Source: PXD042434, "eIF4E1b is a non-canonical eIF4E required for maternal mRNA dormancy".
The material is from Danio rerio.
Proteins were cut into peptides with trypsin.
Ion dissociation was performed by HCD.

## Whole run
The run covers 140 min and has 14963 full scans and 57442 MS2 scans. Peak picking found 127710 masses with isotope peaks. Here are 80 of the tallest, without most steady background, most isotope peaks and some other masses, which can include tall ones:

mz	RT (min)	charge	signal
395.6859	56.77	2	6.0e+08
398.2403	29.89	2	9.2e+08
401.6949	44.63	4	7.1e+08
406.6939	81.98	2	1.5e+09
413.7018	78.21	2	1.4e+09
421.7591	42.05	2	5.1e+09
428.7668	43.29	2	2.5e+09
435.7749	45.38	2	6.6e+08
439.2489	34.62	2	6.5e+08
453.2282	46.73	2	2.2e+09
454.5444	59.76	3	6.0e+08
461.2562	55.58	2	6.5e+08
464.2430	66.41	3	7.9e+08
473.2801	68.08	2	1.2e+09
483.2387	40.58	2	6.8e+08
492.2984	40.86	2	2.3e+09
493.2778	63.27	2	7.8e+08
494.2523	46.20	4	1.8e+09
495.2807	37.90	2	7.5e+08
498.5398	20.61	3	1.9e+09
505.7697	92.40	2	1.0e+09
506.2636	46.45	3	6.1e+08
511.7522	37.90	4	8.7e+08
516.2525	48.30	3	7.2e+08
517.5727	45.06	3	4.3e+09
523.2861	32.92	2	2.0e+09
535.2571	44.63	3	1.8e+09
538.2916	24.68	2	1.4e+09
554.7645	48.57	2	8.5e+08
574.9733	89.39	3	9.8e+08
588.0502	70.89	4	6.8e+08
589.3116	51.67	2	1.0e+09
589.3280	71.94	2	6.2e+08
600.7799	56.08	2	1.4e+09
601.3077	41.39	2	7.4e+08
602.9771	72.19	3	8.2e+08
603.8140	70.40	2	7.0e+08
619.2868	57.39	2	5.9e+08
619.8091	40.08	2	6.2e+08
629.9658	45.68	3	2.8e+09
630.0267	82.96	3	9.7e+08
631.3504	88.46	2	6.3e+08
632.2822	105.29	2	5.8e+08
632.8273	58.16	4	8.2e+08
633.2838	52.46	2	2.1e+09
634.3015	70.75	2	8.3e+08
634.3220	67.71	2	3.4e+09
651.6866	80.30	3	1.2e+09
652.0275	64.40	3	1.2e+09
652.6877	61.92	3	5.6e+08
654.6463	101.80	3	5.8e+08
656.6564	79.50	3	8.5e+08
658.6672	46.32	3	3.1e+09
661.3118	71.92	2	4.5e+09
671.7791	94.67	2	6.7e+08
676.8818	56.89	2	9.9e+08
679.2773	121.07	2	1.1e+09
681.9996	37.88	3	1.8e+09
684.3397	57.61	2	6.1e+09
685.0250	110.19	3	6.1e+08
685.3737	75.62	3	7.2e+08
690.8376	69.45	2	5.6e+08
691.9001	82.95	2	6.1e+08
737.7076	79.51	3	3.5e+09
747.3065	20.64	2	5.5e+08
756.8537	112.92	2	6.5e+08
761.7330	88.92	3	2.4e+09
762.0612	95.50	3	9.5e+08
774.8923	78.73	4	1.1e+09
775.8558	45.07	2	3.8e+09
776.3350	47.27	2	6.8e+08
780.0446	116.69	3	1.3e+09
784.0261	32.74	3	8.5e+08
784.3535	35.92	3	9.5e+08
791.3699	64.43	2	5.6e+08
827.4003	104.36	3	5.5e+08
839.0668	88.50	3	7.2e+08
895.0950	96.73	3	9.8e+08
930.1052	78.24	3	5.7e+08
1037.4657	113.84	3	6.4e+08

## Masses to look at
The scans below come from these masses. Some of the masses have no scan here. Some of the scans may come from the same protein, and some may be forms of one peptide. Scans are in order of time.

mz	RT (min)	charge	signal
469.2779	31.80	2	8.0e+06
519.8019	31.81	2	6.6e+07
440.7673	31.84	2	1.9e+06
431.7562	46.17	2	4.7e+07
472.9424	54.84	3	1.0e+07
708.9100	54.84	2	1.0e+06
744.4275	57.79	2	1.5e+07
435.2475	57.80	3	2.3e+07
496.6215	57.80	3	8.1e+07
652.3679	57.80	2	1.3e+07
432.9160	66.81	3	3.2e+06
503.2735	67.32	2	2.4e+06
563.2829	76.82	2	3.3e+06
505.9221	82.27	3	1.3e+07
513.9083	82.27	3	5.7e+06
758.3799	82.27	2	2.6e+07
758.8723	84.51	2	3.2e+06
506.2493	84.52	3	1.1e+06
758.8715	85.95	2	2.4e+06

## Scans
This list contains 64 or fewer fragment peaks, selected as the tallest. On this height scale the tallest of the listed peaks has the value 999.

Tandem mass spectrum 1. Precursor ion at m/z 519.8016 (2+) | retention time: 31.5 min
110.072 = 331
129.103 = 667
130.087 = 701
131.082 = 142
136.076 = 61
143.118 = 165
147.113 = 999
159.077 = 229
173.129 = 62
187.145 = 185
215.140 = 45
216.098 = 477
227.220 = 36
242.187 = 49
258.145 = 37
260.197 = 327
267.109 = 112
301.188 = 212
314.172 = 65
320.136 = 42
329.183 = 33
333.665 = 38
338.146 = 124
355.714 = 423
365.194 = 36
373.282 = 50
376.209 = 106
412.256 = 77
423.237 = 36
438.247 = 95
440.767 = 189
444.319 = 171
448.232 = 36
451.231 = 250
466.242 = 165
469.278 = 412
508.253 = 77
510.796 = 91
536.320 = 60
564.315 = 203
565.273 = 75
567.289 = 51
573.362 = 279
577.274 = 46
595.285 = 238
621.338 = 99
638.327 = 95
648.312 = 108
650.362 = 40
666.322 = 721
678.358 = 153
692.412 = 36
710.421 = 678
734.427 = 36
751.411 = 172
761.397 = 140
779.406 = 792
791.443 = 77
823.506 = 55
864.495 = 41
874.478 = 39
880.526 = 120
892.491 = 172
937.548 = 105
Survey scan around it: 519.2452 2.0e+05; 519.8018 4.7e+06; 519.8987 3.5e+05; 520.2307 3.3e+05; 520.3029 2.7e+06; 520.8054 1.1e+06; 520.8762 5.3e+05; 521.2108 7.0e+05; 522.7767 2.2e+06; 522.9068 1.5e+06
Matches: {"TGGIHEALLK": "confident, 99%"}
Protein: Vitellogenin 1 (vtg1, Q1LWN2)
Marked peaks: 110.072 is H immonium | 129.103 is y1-H2O | 130.087 is y1-NH3 | 131.082 is a2 | 147.113 is y1 | 159.077 is b2 | 216.098 is b3 | 242.187 is y2-H2O | 260.197 is y2 | 267.109 is internal HE | 301.188 is a4 | 314.172 is internal EAL | 320.136 is internal HEA-H2O | 329.183 is b4 | 333.665 is b7++ | 338.146 is internal HEA | 355.714 is y6++ | 365.194 is internal GGIH | 373.282 is y3 | 412.256 is y7++ | 438.247 is a5 | 440.767 is y8++ | 444.319 is y4 | 448.232 is b5-H2O | 451.231 is internal IHEA | 466.242 is b5 | 469.278 is y9++ | 510.796 is p-H2O++ | 567.289 is a6 | 573.362 is y5 | 577.274 is b6-H2O | 595.285 is b6 | 638.327 is a7 | 648.312 is b7-H2O | 666.322 is b7 | 692.412 is y6-H2O | 710.421 is y6 | 751.411 is a8 | 761.397 is b8-H2O | 779.406 is b8 | 823.506 is y7 | 864.495 is a9 | 874.478 is b9-H2O | 880.526 is y8 | 892.491 is b9 | 937.548 is y9

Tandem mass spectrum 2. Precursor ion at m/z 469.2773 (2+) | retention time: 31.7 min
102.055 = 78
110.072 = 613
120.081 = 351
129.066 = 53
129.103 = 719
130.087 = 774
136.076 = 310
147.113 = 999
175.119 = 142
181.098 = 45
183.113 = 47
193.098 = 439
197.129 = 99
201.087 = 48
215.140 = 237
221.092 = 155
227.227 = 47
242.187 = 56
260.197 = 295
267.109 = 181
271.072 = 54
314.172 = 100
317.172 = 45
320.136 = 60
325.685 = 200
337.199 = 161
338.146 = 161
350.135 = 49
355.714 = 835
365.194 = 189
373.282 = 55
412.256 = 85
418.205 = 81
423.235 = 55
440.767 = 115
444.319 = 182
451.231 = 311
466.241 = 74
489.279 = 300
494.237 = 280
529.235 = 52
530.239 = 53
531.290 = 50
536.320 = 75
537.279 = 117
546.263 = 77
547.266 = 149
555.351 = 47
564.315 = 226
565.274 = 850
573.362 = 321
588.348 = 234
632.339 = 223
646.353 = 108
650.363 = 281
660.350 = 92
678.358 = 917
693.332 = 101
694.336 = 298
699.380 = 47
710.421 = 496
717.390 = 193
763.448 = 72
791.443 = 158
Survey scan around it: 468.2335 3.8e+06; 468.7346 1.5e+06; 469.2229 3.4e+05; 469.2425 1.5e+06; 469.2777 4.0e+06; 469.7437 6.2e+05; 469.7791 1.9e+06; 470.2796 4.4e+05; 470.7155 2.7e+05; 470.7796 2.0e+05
Compared with scan 1, the neutral mass is about 101.05 Da lighter. The two peak together, so the shorter may have broken off the longer in the ion source. Recurring here: that scan's y2, y3, y4, y5, y6, y6++, y7++ and y8++. Shifted by that mass: scan 1's b5 to 365.194 (b4 here), b6 to 494.237 (b5 here), b7 to 565.274 (b6 here), b8 to 678.358 (b7 here), b9 to 791.443 (b8 here).
Matches: {"GGIHEALLK": "confident, 99%"}
Protein: Vitellogenin 1 (vtg1, Q1LWN2)
Marked peaks: 102.055 is E immonium | 110.072 is H immonium | 129.103 is y1-H2O | 130.087 is y1-NH3 | 147.113 is y1 | 201.087 is internal EA | 242.187 is y2-H2O | 260.197 is y2 | 267.109 is internal HE | 314.172 is internal EAL | 320.136 is internal HEA-H2O | 337.199 is a4 | 338.146 is internal HEA | 355.714 is y6++ | 365.194 is b4 | 373.282 is y3 | 412.256 is y7++ | 440.767 is y8++ | 444.319 is y4 | 451.231 is internal IHEA | 466.241 is a5 | 494.237 is b5 | 537.279 is a6 | 547.266 is b6-H2O | 555.351 is y5-H2O | 565.274 is b6 | 573.362 is y5 | 650.363 is a7 | 660.350 is b7-H2O | 678.358 is b7 | 710.421 is y6 | 763.448 is a8 | 791.443 is b8

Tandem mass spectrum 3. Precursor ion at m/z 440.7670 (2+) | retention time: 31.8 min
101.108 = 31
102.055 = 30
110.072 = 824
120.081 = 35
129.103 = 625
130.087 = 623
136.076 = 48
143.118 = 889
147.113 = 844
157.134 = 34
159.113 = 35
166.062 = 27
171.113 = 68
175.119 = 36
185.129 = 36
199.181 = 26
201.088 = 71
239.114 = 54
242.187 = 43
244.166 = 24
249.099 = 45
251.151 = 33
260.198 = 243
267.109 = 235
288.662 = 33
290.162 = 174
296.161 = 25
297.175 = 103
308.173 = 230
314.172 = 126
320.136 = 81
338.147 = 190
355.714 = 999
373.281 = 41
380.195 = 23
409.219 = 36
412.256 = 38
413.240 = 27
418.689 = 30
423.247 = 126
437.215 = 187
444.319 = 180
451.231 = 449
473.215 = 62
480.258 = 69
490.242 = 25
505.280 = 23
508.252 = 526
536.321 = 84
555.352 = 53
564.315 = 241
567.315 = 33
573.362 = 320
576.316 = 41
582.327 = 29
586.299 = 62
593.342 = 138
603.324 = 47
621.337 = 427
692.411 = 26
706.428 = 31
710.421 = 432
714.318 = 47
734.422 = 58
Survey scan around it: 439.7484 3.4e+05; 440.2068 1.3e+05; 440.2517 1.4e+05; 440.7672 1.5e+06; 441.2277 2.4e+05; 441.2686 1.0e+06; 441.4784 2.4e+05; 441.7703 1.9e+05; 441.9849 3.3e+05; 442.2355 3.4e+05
Compared with scan 2, this peptide measures about 57.02 Da lighter. Shared peaks include scan 2's y1, y2, y3, y4, y5, y6, y6++ and y7++. Shifted by that mass: scan 2's b4 to 308.173 (b3 here), b5 to 437.215 (b4 here), b6 to 508.252 (b5 here), b7 to 621.337 (b6 here), b8 to 734.422 (b7 here).
Matches: {"GIHEALLK": "confident, 99%"}
Protein: Vitellogenin 1 (vtg1, Q1LWN2)
Marked peaks: 101.108 is K immonium | 102.055 is E immonium | 110.072 is H immonium | 129.103 is y1-H2O | 130.087 is y1-NH3 | 143.118 is a2 | 147.113 is y1 | 157.134 is internal AL-CO | 171.113 is b2 | 185.129 is internal AL | 201.088 is internal EA | 239.114 is internal HE-CO | 242.187 is y2-H2O | 249.099 is internal HE-H2O | 251.151 is internal IH | 260.198 is y2 | 267.109 is internal HE | 290.162 is b3-H2O | 296.161 is internal EAL-H2O | 308.173 is b3 | 314.172 is internal EAL | 320.136 is internal HEA-H2O | 338.147 is internal HEA | 355.714 is y6++ | 373.281 is y3 | 380.195 is internal IHE | 409.219 is a4 | 412.256 is y7++ | 437.215 is b4 | 444.319 is y4 | 451.231 is internal IHEA | 480.258 is a5 | 490.242 is b5-H2O | 508.252 is b5 | 555.352 is y5-H2O | 573.362 is y5 | 593.342 is a6 | 603.324 is b6-H2O | 621.337 is b6 | 692.411 is y6-H2O | 706.428 is a7 | 710.421 is y6 | 734.422 is b7

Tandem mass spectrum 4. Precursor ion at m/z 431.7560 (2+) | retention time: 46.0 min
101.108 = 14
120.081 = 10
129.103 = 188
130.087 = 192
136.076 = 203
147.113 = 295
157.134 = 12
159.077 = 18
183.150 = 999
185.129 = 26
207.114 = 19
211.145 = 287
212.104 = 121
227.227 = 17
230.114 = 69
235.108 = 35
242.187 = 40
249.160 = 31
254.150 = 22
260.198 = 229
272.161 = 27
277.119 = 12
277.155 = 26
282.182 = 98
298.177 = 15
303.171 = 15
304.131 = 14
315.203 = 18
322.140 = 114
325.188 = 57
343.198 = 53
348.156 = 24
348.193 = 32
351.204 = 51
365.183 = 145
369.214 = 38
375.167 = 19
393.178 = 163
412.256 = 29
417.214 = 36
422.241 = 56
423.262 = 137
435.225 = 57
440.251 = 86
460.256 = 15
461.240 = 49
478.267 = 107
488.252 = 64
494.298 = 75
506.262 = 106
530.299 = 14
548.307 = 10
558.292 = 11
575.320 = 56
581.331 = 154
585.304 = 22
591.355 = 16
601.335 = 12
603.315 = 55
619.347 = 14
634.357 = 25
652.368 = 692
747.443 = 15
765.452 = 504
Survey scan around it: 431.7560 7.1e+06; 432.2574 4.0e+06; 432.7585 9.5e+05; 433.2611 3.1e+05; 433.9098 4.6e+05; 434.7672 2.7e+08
Matches: {"PLASAYLK": "confident, 99%"}
Protein: Vitellogenin 1 (vtg1, Q1LWN2)
Marked peaks: 101.108 is K immonium | 129.103 is y1-H2O | 130.087 is y1-NH3 | 136.076 is Y immonium | 147.113 is y1 | 157.134 is internal LA-CO | 159.077 is internal AS | 183.150 is a2 | 185.129 is internal LA | 207.114 is internal AY-CO | 211.145 is b2 | 212.104 is internal ASA-H2O | 230.114 is internal ASA | 235.108 is internal AY | 242.187 is y2-H2O | 249.160 is internal YL-CO | 254.150 is internal LAS-H2O | 260.198 is y2 | 272.161 is internal LAS | 277.155 is internal YL | 282.182 is b3 | 304.131 is internal SAY-H2O | 322.140 is internal SAY | 343.198 is internal LASA | 348.193 is internal AYL | 351.204 is b4-H2O | 369.214 is b4 | 393.178 is internal ASAY | 412.256 is a5 | 422.241 is b5-H2O | 423.262 is y3 | 435.225 is internal SAYL | 440.251 is b5 | 494.298 is y4 | 575.320 is a6 | 581.331 is y5 | 585.304 is b6-H2O | 603.315 is b6 | 634.357 is y6-H2O | 652.368 is y6 | 747.443 is y7-H2O | 765.452 is y7

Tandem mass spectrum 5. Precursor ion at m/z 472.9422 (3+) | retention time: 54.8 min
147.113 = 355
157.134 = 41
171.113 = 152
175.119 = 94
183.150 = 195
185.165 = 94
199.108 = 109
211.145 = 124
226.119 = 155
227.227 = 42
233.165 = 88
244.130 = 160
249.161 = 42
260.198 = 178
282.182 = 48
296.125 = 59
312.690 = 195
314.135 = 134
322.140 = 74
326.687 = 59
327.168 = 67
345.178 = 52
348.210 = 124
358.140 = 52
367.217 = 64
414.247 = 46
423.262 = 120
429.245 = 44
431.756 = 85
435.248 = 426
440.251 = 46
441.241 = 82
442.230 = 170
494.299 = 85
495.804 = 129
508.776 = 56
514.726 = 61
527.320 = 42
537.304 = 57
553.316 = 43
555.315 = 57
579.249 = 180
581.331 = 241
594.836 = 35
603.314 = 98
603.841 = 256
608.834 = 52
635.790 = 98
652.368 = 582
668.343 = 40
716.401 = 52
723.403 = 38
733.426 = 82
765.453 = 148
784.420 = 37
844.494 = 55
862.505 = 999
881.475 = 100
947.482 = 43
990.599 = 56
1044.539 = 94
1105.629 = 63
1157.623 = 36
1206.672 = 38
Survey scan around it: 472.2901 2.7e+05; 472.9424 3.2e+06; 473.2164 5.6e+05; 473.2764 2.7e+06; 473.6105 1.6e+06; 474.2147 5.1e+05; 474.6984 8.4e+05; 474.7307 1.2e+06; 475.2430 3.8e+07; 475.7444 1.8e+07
Compared with scan 4, this peptide measures about 554.31 Da heavier. Recurring here: that scan's y1, y2, y3, y4 and y5. Shifted by that mass: scan 4's b2 to 765.453 (b7 here), b6 to 1157.623 (b11 here), y6 to 1206.672 (y11 here).
Matches: {"LPTDKPLASAYLK": "confident, 99%"}
Protein: Vitellogenin 1 (vtg1, Q1LWN2)
Marked peaks: 147.113 is y1 | 171.113 is internal PT-CO | 183.150 is a2 | 199.108 is internal PT | 211.145 is b2 | 244.130 is internal DK | 260.198 is y2 | 282.182 is internal PLA | 296.125 is internal PTD-H2O | 314.135 is internal PTD | 322.140 is internal SAY | 326.687 is b6++ | 327.168 is internal TDK-H2O | 345.178 is internal TDK | 423.262 is y3 | 431.756 is y8++ | 435.248 is y12+++ | 440.251 is internal PLASA | 442.230 is internal PTDK | 494.299 is y4 | 495.804 is y9++ | 527.320 is a5 | 537.304 is b5-H2O | 553.316 is y10++ | 555.315 is b5 | 581.331 is y5 | 594.836 is y11-H2O++ | 603.314 is internal PLASAY | 603.841 is y11++ | 652.368 is b6 | 765.453 is b7 | 844.494 is y8-H2O | 862.505 is y8 | 990.599 is y9 | 1105.629 is y10 | 1157.623 is b11 | 1206.672 is y11

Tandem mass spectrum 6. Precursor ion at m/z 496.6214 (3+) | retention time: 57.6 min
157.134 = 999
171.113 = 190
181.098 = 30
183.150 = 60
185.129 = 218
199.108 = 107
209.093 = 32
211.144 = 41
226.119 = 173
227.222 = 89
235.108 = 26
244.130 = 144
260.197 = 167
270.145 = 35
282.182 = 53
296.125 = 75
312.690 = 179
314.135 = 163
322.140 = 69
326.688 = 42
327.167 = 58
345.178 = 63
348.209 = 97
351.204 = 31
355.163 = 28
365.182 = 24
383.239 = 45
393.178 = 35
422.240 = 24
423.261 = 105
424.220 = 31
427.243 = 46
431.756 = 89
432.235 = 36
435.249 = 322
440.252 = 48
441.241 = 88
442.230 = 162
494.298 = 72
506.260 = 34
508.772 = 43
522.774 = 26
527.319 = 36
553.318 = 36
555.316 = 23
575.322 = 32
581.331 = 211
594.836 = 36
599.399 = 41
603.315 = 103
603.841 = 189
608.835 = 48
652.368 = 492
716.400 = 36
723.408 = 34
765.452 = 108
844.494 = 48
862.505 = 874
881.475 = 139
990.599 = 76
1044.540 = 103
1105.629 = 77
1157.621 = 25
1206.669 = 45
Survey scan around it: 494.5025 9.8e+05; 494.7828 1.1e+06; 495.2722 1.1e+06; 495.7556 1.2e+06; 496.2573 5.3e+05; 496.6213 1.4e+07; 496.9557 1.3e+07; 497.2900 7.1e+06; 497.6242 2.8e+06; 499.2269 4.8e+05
Relative to scan 5, the neutral mass is about 71.04 Da heavier. Shared peaks include that scan's y8, y8++, y9, y10, y10++, y11, y11++ and y12+++. Shifted by that mass: that scan's b2 to 282.182 (b3 here), b6 to 723.408 (b7 here).
Matches: {"ALPTDKPLASAYLK": "confident, 99%"}
Protein: Vitellogenin 1 (vtg1, Q1LWN2)
Marked peaks: 157.134 is a2 | 171.113 is internal PT-CO | 181.098 is internal PT-H2O | 183.150 is internal LP-CO | 185.129 is b2 | 199.108 is internal PT | 211.144 is internal LP | 235.108 is internal AY | 244.130 is internal DK | 260.197 is y2 | 282.182 is b3 | 296.125 is internal PTD-H2O | 314.135 is internal PTD | 322.140 is internal SAY | 326.688 is y6++ | 327.167 is internal TDK-H2O | 345.178 is internal TDK | 393.178 is internal ASAY | 423.261 is y3 | 431.756 is y8++ | 435.249 is y12+++ | 440.252 is internal PLASA | 442.230 is internal PTDK | 494.298 is y4 | 553.318 is y10++ | 581.331 is y5 | 594.836 is y11-H2O++ | 603.315 is internal PLASAY | 603.841 is y11++ | 652.368 is y6 | 723.408 is b7 | 765.452 is y7 | 844.494 is y8-H2O | 862.505 is y8 | 990.599 is y9 | 1105.629 is y10 | 1206.669 is y11

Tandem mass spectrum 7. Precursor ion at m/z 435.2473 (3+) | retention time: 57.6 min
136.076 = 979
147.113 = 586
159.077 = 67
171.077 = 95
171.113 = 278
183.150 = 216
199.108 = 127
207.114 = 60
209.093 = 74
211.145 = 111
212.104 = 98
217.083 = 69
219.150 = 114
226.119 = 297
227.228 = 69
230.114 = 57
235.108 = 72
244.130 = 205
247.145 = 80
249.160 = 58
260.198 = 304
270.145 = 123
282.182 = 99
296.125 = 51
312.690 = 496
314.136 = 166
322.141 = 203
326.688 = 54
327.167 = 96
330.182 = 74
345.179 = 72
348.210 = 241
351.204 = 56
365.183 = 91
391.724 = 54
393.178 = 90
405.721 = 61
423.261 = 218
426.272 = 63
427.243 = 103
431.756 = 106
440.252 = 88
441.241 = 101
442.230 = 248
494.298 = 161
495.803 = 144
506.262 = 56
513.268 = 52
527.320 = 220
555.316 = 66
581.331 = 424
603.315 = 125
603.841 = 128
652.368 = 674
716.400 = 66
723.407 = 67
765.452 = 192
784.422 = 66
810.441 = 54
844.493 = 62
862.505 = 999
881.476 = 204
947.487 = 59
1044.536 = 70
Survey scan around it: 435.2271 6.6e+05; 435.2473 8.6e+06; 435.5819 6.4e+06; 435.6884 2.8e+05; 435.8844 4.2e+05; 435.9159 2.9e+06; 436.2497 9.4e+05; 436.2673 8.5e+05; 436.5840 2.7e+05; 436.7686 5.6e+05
Relative to scan 5, this peptide measures about 113.08 Da lighter. The peaks in common include scan 5's y2, y3, y4, y5, y8, y8++, y9++ and y11++. Shifted by that mass, divided by the ion's charge: that scan's b5 to 442.230 (b4 here), b6++ to 270.145 (b5++ here), b7 to 652.368 (b6 here), b11 to 1044.536 (b10 here).
Matches: {"PTDKPLASAYLK": "confident, 99%"}
Protein: Vitellogenin 1 (vtg1, Q1LWN2)
Marked peaks: 136.076 is Y immonium | 147.113 is y1 | 159.077 is internal AS | 171.113 is a2 | 183.150 is internal PL-CO | 199.108 is b2 | 207.114 is internal AY-CO | 211.145 is internal PL | 212.104 is internal ASA-H2O | 217.083 is internal TD | 230.114 is internal ASA | 235.108 is internal AY | 244.130 is internal DK | 260.198 is y2 | 270.145 is b5++ | 282.182 is internal PLA | 296.125 is b3-H2O | 314.136 is b3 | 322.141 is internal SAY | 326.688 is b6++ | 327.167 is internal TDK-H2O | 345.179 is internal TDK | 393.178 is internal ASAY | 405.721 is b8++ | 423.261 is y3 | 431.756 is y8++ | 440.252 is internal PLASA | 441.241 is b9++ | 442.230 is b4 | 494.298 is y4 | 495.803 is y9++ | 581.331 is y5 | 603.315 is internal PLASAY | 603.841 is y11++ | 652.368 is b6 | 723.407 is b7 | 765.452 is y7 | 810.441 is b8 | 844.493 is y8-H2O | 862.505 is y8 | 881.476 is b9 | 1044.536 is b10

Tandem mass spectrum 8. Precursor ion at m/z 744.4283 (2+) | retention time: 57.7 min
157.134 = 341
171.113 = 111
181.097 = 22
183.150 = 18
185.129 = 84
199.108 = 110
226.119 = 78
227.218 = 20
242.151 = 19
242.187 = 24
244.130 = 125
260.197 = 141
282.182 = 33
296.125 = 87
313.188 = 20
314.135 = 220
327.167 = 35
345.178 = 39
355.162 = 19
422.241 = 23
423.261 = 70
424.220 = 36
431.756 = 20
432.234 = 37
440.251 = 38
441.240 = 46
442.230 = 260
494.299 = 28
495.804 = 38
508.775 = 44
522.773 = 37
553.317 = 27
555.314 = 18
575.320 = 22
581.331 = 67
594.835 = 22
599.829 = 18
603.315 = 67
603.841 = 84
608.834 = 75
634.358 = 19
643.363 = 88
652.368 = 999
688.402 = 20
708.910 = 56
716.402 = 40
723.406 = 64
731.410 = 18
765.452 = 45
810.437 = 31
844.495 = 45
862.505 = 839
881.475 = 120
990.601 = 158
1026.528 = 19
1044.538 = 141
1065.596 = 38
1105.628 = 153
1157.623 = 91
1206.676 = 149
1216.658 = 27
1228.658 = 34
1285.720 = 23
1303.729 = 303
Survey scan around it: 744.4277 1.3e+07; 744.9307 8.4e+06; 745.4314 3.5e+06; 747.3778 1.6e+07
Same neutral mass as scan 6, in a different charge state and at about the same time. Recurring here: scan 6's y7, y8, y8++, y9, y10, y10++, y11 and y11++.
Matches: {"ALPTDKPLASAYLK": "confident, 99%"}
Protein: Vitellogenin 1 (vtg1, Q1LWN2)
Marked peaks: 157.134 is a2 | 171.113 is internal PT-CO | 181.097 is internal PT-H2O | 185.129 is b2 | 199.108 is internal PT | 242.187 is y2-H2O | 244.130 is internal DK | 260.197 is y2 | 282.182 is b3 | 296.125 is internal PTD-H2O | 314.135 is internal PTD | 327.167 is internal TDK-H2O | 345.178 is internal TDK | 423.261 is y3 | 431.756 is y8++ | 440.251 is internal PLASA | 442.230 is internal PTDK | 494.299 is y4 | 495.804 is y9++ | 553.317 is y10++ | 581.331 is y5 | 594.835 is y11-H2O++ | 603.315 is internal PLASAY | 603.841 is y11++ | 634.358 is y6-H2O | 643.363 is y12-H2O++ | 652.368 is y6 | 708.910 is y13++ | 723.406 is b7 | 765.452 is y7 | 844.495 is y8-H2O | 862.505 is y8 | 990.601 is y9 | 1065.596 is b11 | 1105.628 is y10 | 1206.676 is y11 | 1228.658 is b12 | 1285.720 is y12-H2O | 1303.729 is y12

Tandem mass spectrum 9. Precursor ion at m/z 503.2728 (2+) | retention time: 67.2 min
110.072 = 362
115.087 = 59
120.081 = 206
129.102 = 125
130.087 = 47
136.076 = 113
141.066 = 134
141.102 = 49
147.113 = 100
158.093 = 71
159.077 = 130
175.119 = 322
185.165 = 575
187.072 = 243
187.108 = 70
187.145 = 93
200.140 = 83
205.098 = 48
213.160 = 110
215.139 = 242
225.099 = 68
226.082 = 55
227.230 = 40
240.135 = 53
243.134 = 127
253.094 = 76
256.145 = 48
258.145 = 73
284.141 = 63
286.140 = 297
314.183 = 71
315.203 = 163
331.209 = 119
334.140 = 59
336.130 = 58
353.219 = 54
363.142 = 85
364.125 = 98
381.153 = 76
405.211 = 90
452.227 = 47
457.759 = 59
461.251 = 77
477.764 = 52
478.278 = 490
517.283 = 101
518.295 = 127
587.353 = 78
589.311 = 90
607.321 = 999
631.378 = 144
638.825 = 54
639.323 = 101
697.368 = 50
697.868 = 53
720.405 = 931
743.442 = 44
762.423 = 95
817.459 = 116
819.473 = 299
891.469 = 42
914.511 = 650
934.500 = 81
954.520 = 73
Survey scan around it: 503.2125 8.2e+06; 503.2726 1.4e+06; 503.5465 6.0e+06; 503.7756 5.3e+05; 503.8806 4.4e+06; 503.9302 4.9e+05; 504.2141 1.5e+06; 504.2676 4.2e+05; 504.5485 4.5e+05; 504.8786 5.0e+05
Matches: {"ADVIEFGVR": "confident, 99%"}
Protein: Vitellogenin 1 (vtg1, Q1LWN2)
Marked peaks: 120.081 is F immonium | 158.093 is y1-NH3 | 159.077 is a2 | 175.119 is y1 | 185.165 is internal VI-CO | 187.072 is b2 | 205.098 is internal FG | 213.160 is internal VI | 215.139 is internal IE-CO | 243.134 is internal IE | 258.145 is a3 | 286.140 is b3 | 314.183 is y3-NH3 | 331.209 is y3 | 334.140 is internal EFG | 461.251 is y4-NH3 | 478.278 is y4 | 589.311 is y5-H2O | 607.321 is y5 | 720.405 is y6 | 819.473 is y7 | 934.500 is y8

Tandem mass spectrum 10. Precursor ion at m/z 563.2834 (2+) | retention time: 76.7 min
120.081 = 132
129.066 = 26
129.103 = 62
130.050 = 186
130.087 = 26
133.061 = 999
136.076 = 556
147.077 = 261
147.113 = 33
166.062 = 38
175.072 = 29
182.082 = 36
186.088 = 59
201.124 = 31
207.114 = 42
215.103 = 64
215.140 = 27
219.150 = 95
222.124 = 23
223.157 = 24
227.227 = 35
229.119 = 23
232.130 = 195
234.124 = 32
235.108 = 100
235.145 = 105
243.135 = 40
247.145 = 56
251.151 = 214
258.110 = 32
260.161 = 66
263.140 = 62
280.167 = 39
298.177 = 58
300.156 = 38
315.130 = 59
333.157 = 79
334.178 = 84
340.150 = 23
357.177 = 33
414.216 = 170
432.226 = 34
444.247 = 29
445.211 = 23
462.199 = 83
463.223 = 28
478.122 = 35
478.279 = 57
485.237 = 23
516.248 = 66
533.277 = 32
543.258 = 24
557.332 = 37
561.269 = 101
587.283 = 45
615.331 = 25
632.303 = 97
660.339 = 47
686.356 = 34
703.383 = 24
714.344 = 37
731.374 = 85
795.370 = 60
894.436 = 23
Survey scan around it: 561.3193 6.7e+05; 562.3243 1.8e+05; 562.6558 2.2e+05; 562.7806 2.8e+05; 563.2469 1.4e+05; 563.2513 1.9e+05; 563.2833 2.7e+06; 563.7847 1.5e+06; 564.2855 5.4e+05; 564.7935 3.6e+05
Matches: {"VFGQEVAYVN": "confident, 99%"}
Protein: Vitellogenin 1 (vtg1, Q1LWN2)
Marked peaks: 120.081 is F immonium | 133.061 is y1 | 136.076 is Y immonium | 186.088 is internal GQ | 201.124 is internal EV-CO | 207.114 is internal AY-CO | 215.103 is y2-NH3 | 219.150 is a2 | 229.119 is internal EV | 232.130 is y2 | 235.108 is internal AY | 235.145 is internal YV-CO | 247.145 is b2 | 258.110 is internal QE | 263.140 is internal YV | 300.156 is internal EVA | 315.130 is internal GQE | 333.157 is internal FGQ | 334.178 is internal VAY | 357.177 is internal QEV | 414.216 is b4-H2O | 432.226 is b4 | 462.199 is internal FGQE | 463.223 is internal EVAY | 533.277 is a5 | 543.258 is b5-H2O | 561.269 is b5 | 660.339 is b6 | 703.383 is a7 | 714.344 is b7-NH3 | 731.374 is b7 | 894.436 is b8

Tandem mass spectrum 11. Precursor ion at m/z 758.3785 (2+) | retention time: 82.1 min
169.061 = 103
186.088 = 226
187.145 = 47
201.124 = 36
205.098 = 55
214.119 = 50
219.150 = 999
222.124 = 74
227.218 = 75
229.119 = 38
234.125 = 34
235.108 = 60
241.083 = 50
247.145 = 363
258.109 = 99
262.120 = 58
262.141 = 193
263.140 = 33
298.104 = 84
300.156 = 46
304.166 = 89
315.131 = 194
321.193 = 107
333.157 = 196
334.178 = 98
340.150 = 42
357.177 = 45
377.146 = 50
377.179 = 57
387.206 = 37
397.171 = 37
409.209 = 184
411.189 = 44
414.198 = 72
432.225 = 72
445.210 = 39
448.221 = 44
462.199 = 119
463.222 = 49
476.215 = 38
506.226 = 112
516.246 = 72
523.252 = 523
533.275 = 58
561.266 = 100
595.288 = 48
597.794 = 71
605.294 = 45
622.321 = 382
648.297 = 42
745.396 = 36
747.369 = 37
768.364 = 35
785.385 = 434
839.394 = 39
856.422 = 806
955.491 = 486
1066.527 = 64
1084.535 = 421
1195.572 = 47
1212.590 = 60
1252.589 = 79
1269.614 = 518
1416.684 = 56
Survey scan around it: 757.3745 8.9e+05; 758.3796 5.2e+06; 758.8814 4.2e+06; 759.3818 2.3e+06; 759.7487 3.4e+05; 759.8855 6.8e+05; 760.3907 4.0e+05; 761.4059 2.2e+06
Compared with scan 10, the neutral mass is about 390.19 Da heavier. The peaks in common include scan 10's b2, b4 and b5. Moved by the same mass: scan 10's y1 to 523.252 (y4 here), y2 to 622.321 (y5 here).
Matches: {"VFGQEVAYVNFDK": "confident, 99%"}
Protein: Vitellogenin 1 (vtg1, Q1LWN2)
Marked peaks: 186.088 is internal GQ | 201.124 is internal EV-CO | 205.098 is internal FG | 214.119 is internal VN | 219.150 is a2 | 229.119 is internal EV | 234.125 is internal NF-CO | 235.108 is internal AY | 247.145 is b2 | 258.109 is internal QE | 262.120 is internal NF | 262.141 is y2 | 263.140 is internal YV | 300.156 is internal EVA | 304.166 is b3 | 315.131 is internal GQE | 333.157 is internal FGQ | 334.178 is internal VAY | 357.177 is internal QEV | 377.146 is internal NFD | 409.209 is y3 | 414.198 is internal GQEV | 432.225 is b4 | 448.221 is internal AYVN | 462.199 is internal FGQE | 463.222 is internal EVAY | 476.215 is internal VNFD | 506.226 is y4-NH3 | 523.252 is y4 | 533.275 is a5 | 561.266 is b5 | 597.794 is y10-H2O++ | 605.294 is y5-NH3 | 622.321 is y5 | 768.364 is y6-NH3 | 785.385 is y6 | 839.394 is y7-NH3 | 856.422 is y7 | 955.491 is y8 | 1066.527 is y9-H2O | 1084.535 is y9 | 1195.572 is y10-NH3 | 1212.590 is y10 | 1252.589 is y11-NH3 | 1269.614 is y11 | 1416.684 is y12

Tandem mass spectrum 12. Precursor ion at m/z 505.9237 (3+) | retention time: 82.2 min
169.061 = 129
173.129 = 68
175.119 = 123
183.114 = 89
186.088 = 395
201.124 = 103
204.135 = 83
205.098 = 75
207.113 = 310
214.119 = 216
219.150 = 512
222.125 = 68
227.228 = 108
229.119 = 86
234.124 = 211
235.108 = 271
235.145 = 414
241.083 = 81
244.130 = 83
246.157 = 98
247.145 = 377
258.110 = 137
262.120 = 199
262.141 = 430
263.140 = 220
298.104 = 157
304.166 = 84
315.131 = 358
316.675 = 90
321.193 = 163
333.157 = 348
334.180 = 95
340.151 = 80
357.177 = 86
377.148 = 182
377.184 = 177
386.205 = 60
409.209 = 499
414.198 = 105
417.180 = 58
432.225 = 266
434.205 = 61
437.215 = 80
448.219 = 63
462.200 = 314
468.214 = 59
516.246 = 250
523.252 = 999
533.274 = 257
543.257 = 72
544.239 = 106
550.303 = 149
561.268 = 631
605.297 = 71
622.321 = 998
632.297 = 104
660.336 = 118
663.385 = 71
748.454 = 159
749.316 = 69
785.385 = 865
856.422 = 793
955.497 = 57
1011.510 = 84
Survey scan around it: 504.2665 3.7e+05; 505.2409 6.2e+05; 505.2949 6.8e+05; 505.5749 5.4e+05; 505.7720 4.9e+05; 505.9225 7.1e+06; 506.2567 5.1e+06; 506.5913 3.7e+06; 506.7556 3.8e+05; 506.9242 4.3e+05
Same neutral mass as scan 11, at another charge and at about the same time. The peaks in common include that scan's b5, y2, y3, y4, y5, y6, y7 and y8.
Matches: {"VFGQEVAYVNFDK": "confident, 99%"}
Protein: Vitellogenin 1 (vtg1, Q1LWN2)
Marked peaks: 186.088 is internal GQ | 201.124 is internal EV-CO | 205.098 is internal FG | 207.113 is internal AY-CO | 214.119 is internal VN | 219.150 is a2 | 229.119 is internal EV | 234.124 is internal NF-CO | 235.108 is internal AY | 235.145 is internal YV-CO | 244.130 is y2-H2O | 247.145 is b2 | 258.110 is internal QE | 262.120 is internal NF | 262.141 is y2 | 263.140 is internal YV | 304.166 is b3 | 315.131 is internal GQE | 333.157 is internal FGQ | 357.177 is internal QEV | 377.148 is internal NFD | 377.184 is internal YVN | 409.209 is y3 | 414.198 is internal GQEV | 432.225 is b4 | 448.219 is internal AYVN | 462.200 is internal FGQE | 523.252 is y4 | 533.274 is a5 | 543.257 is b5-H2O | 544.239 is b5-NH3 | 561.268 is b5 | 605.297 is y5-NH3 | 622.321 is y5 | 660.336 is b6 | 785.385 is y6 | 856.422 is y7 | 955.497 is y8

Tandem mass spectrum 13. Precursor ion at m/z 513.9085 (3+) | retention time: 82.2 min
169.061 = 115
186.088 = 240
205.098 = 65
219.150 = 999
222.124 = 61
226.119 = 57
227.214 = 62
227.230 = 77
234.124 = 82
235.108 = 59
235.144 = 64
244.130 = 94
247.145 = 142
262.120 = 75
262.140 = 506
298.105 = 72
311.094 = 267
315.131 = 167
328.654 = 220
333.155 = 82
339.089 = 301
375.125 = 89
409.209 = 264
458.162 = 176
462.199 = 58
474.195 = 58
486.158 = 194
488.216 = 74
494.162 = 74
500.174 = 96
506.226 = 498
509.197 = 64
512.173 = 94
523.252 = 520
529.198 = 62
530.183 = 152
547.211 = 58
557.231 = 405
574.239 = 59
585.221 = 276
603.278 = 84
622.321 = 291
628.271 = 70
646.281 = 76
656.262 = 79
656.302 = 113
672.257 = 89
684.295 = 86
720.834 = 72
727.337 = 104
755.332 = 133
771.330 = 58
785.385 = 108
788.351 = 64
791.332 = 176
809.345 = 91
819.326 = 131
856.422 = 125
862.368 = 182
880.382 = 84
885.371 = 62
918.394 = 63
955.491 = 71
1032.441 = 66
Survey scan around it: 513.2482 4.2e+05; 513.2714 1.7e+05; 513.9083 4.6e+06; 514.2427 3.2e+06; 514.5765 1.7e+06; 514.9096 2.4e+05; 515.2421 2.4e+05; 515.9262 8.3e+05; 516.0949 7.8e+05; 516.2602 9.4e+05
Relative to scan 12, this peptide measures about 23.95 Da heavier. Recurring here: that scan's b2, y2, y3, y4, y5, y6, y7 and y8. Moved by the same mass: that scan's b5 to 585.221, b6 to 684.295.
Matches: {"VFGQEVAYVNFDK, carrying an aluminium ion in place of three protons (+23.958 Da) at an undetermined site": "probable, 90%"}
Protein: Vitellogenin 1 (vtg1, Q1LWN2)
Marked peaks: 186.088 is internal GQ | 205.098 is internal FG | 219.150 is a2 | 234.124 is internal NF-CO | 235.108 is internal AY | 244.130 is y2-H2O | 247.145 is b2 | 262.120 is internal NF | 262.140 is y2 | 333.155 is internal FGQ | 339.089 is internal GQE[Cation:Al] | 409.209 is y3 | 486.158 is internal FGQE[Cation:Al] | 506.226 is y4-NH3 | 523.252 is y4 | 557.231 is a5 | 585.221 is b5 | 622.321 is y5 | 656.302 is a6 | 684.295 is b6 | 727.337 is a7 | 755.332 is b7 | 785.385 is y6 | 856.422 is y7 | 918.394 is b8 | 955.491 is y8

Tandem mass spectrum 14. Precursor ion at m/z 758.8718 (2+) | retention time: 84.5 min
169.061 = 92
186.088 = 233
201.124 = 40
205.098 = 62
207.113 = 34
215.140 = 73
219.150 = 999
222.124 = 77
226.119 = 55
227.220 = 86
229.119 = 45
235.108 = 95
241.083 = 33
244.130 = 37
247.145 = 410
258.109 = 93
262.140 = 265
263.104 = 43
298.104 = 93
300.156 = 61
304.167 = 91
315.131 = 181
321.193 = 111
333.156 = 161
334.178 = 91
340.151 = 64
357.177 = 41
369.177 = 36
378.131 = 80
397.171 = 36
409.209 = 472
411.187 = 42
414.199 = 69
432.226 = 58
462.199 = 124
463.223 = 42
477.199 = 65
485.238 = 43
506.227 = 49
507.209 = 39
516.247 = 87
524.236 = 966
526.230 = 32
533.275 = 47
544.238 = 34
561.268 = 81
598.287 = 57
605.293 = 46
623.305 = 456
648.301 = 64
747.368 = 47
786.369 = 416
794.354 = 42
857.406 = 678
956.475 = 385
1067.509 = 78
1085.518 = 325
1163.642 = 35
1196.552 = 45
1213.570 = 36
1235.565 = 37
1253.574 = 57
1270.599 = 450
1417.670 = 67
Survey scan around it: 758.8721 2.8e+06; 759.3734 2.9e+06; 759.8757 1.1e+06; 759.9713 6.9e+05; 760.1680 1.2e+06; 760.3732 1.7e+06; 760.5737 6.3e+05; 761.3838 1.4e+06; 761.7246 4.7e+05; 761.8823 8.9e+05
Relative to scan 12, the neutral mass is about 0.98 Da heavier. The peaks in common include that scan's b2, b3, b4, b5, y2 and y3. Moved by the same mass: scan 12's y4 to 524.236, y5 to 623.305, y6 to 786.369, y7 to 857.406, y8 to 956.475.
Matches: {"VFGQEVAYVN[Deamidated]FDK": "confident, 99%"}
Protein: Vitellogenin 1 (vtg1, Q1LWN2)
Marked peaks: 186.088 is internal GQ | 201.124 is internal EV-CO | 205.098 is internal FG | 207.113 is internal AY-CO | 219.150 is a2 | 229.119 is internal EV | 235.108 is internal AY | 244.130 is y2-H2O | 247.145 is b2 | 258.109 is internal QE | 262.140 is y2 | 263.104 is internal N[Deamidated]F | 300.156 is internal EVA | 304.167 is b3 | 315.131 is internal GQE | 333.156 is internal FGQ | 334.178 is internal VAY | 357.177 is internal QEV | 378.131 is internal N[Deamidated]FD | 409.209 is y3 | 414.199 is internal GQEV | 432.226 is b4 | 462.199 is internal FGQE | 463.223 is internal EVAY | 477.199 is internal VN[Deamidated]FD | 506.227 is y4-H2O | 507.209 is y4-NH3 | 524.236 is y4 | 533.275 is a5 | 544.238 is b5-NH3 | 561.268 is b5 | 598.287 is y10-H2O++ | 605.293 is y5-H2O | 623.305 is y5 | 786.369 is y6 | 857.406 is y7 | 956.475 is y8 | 1067.509 is y9-H2O | 1085.518 is y9 | 1196.552 is y10-NH3 | 1213.570 is y10 | 1253.574 is y11-NH3 | 1270.599 is y11 | 1417.670 is y12

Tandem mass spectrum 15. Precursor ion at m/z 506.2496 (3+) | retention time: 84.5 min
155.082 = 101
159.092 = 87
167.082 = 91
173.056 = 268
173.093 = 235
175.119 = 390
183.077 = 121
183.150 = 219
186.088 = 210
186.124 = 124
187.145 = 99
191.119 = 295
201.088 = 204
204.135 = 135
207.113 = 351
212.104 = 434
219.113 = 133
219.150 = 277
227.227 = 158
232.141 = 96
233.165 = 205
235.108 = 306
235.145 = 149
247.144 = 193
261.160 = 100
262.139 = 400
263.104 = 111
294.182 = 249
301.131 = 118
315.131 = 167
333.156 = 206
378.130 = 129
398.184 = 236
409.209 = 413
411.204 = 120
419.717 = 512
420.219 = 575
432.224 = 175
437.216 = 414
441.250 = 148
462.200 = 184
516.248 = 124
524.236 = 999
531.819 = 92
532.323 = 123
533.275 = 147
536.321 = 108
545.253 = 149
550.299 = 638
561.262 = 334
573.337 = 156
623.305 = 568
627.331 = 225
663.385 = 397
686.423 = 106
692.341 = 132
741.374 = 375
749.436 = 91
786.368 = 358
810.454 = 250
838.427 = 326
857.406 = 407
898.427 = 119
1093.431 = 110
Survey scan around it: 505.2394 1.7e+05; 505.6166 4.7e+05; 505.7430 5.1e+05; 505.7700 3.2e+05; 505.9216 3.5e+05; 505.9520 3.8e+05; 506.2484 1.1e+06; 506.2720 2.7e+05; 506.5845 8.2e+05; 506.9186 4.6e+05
The same neutral mass as scan 14, at another charge and at about the same time. Shared peaks include that scan's b4, b5, y2, y3, y4, y5, y6 and y7.
Matches: {"VFGQEVAYVN[Deamidated]FDK": "confident, 99%"}
Protein: Vitellogenin 1 (vtg1, Q1LWN2)
Marked peaks: 219.150 is a2 | 247.144 is b2 | 262.139 is y2 | 315.131 is internal GQE | 333.156 is internal FGQ | 378.130 is internal N[Deamidated]FD | 409.209 is y3 | 432.224 is b4 | 462.200 is internal FGQE | 524.236 is y4 | 533.275 is a5 | 561.262 is b5 | 623.305 is y5 | 786.368 is y6 | 857.406 is y7

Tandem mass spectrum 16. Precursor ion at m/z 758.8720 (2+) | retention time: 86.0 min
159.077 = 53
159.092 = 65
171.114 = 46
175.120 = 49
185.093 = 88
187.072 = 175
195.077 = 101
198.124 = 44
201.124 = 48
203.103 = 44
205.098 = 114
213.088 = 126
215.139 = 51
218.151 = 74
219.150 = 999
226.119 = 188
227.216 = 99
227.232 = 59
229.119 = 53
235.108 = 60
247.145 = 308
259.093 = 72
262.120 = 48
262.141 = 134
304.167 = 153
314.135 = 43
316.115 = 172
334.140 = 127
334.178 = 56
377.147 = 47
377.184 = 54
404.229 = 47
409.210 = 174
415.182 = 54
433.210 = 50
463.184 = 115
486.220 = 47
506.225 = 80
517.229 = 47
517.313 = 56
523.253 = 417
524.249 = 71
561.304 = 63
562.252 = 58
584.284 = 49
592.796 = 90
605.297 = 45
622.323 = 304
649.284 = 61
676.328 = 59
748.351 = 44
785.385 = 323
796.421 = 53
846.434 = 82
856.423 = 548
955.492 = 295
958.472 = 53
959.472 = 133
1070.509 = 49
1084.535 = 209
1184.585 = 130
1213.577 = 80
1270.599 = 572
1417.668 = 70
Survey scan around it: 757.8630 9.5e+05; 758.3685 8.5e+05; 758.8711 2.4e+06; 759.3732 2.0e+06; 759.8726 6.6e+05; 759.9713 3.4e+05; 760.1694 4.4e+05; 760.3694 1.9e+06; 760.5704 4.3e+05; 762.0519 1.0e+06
Same precursor as scan 14. A modification may sit on another residue here, which would move the fragments between the two sites. The peaks in common include scan 14's b2, b3, y2, y3, y10, y11 and y12.
Matches: {"VFGQ[Deamidated]EVAYVNFDK": "confident, 99%"}
Protein: Vitellogenin 1 (vtg1, Q1LWN2)
Marked peaks: 159.077 is internal GQ[Deamidated]-CO | 171.114 is internal VA | 187.072 is internal GQ[Deamidated] | 201.124 is internal EV-CO | 205.098 is internal FG | 219.150 is a2 | 229.119 is internal EV | 235.108 is internal AY | 247.145 is b2 | 259.093 is internal Q[Deamidated]E | 262.120 is internal NF | 262.141 is y2 | 304.167 is b3 | 316.115 is internal GQ[Deamidated]E | 334.140 is internal FGQ[Deamidated] | 334.178 is internal VAY | 377.147 is internal NFD | 377.184 is internal YVN | 409.210 is y3 | 415.182 is internal GQ[Deamidated]EV | 433.210 is b4 | 463.184 is internal FGQ[Deamidated]E | 506.225 is y4-NH3 | 523.253 is y4 | 524.249 is internal YVNF | 562.252 is b5 | 605.297 is y5-NH3 | 622.323 is y5 | 785.385 is y6 | 856.423 is y7 | 955.492 is y8 | 1084.535 is y9 | 1213.577 is y10 | 1270.599 is y11 | 1417.668 is y12

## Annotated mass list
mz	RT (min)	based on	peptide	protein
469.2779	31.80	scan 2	GGIHEALLK	vtg1
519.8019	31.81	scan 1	TGGIHEALLK	vtg1
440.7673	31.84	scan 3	GIHEALLK	vtg1
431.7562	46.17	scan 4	PLASAYLK	vtg1
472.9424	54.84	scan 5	LPTDKPLASAYLK	vtg1
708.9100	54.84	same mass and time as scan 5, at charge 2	LPTDKPLASAYLK	vtg1
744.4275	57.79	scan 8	ALPTDKPLASAYLK	vtg1
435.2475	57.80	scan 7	PTDKPLASAYLK	vtg1
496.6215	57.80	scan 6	ALPTDKPLASAYLK	vtg1
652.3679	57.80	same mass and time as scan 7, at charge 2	PTDKPLASAYLK	vtg1
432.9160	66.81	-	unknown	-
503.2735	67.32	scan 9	ADVIEFGVR	vtg1
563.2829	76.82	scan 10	VFGQEVAYVN	vtg1
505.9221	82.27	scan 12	VFGQEVAYVNFDK	vtg1
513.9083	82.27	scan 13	VFGQEVAYVNFDK with an aluminium ion in place of three protons (+23.958 Da) (unlocalised)	vtg1
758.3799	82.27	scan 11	VFGQEVAYVNFDK	vtg1
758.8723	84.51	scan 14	VFGQEVAYVN[Deamidated]FDK	vtg1
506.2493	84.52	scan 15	VFGQEVAYVN[Deamidated]FDK	vtg1
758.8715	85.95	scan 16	VFGQ[Deamidated]EVAYVNFDK	vtg1

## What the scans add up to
- Scans 1, 2, 3, 4, 5, 6, 7, 8, 9, 10, 11, 12, 13, 14, 15 and 16: 10 peptides of Vitellogenin 1 (vtg1, Q1LWN2). These scans cover residues 675-693 and 719-745 of its 1362 residues.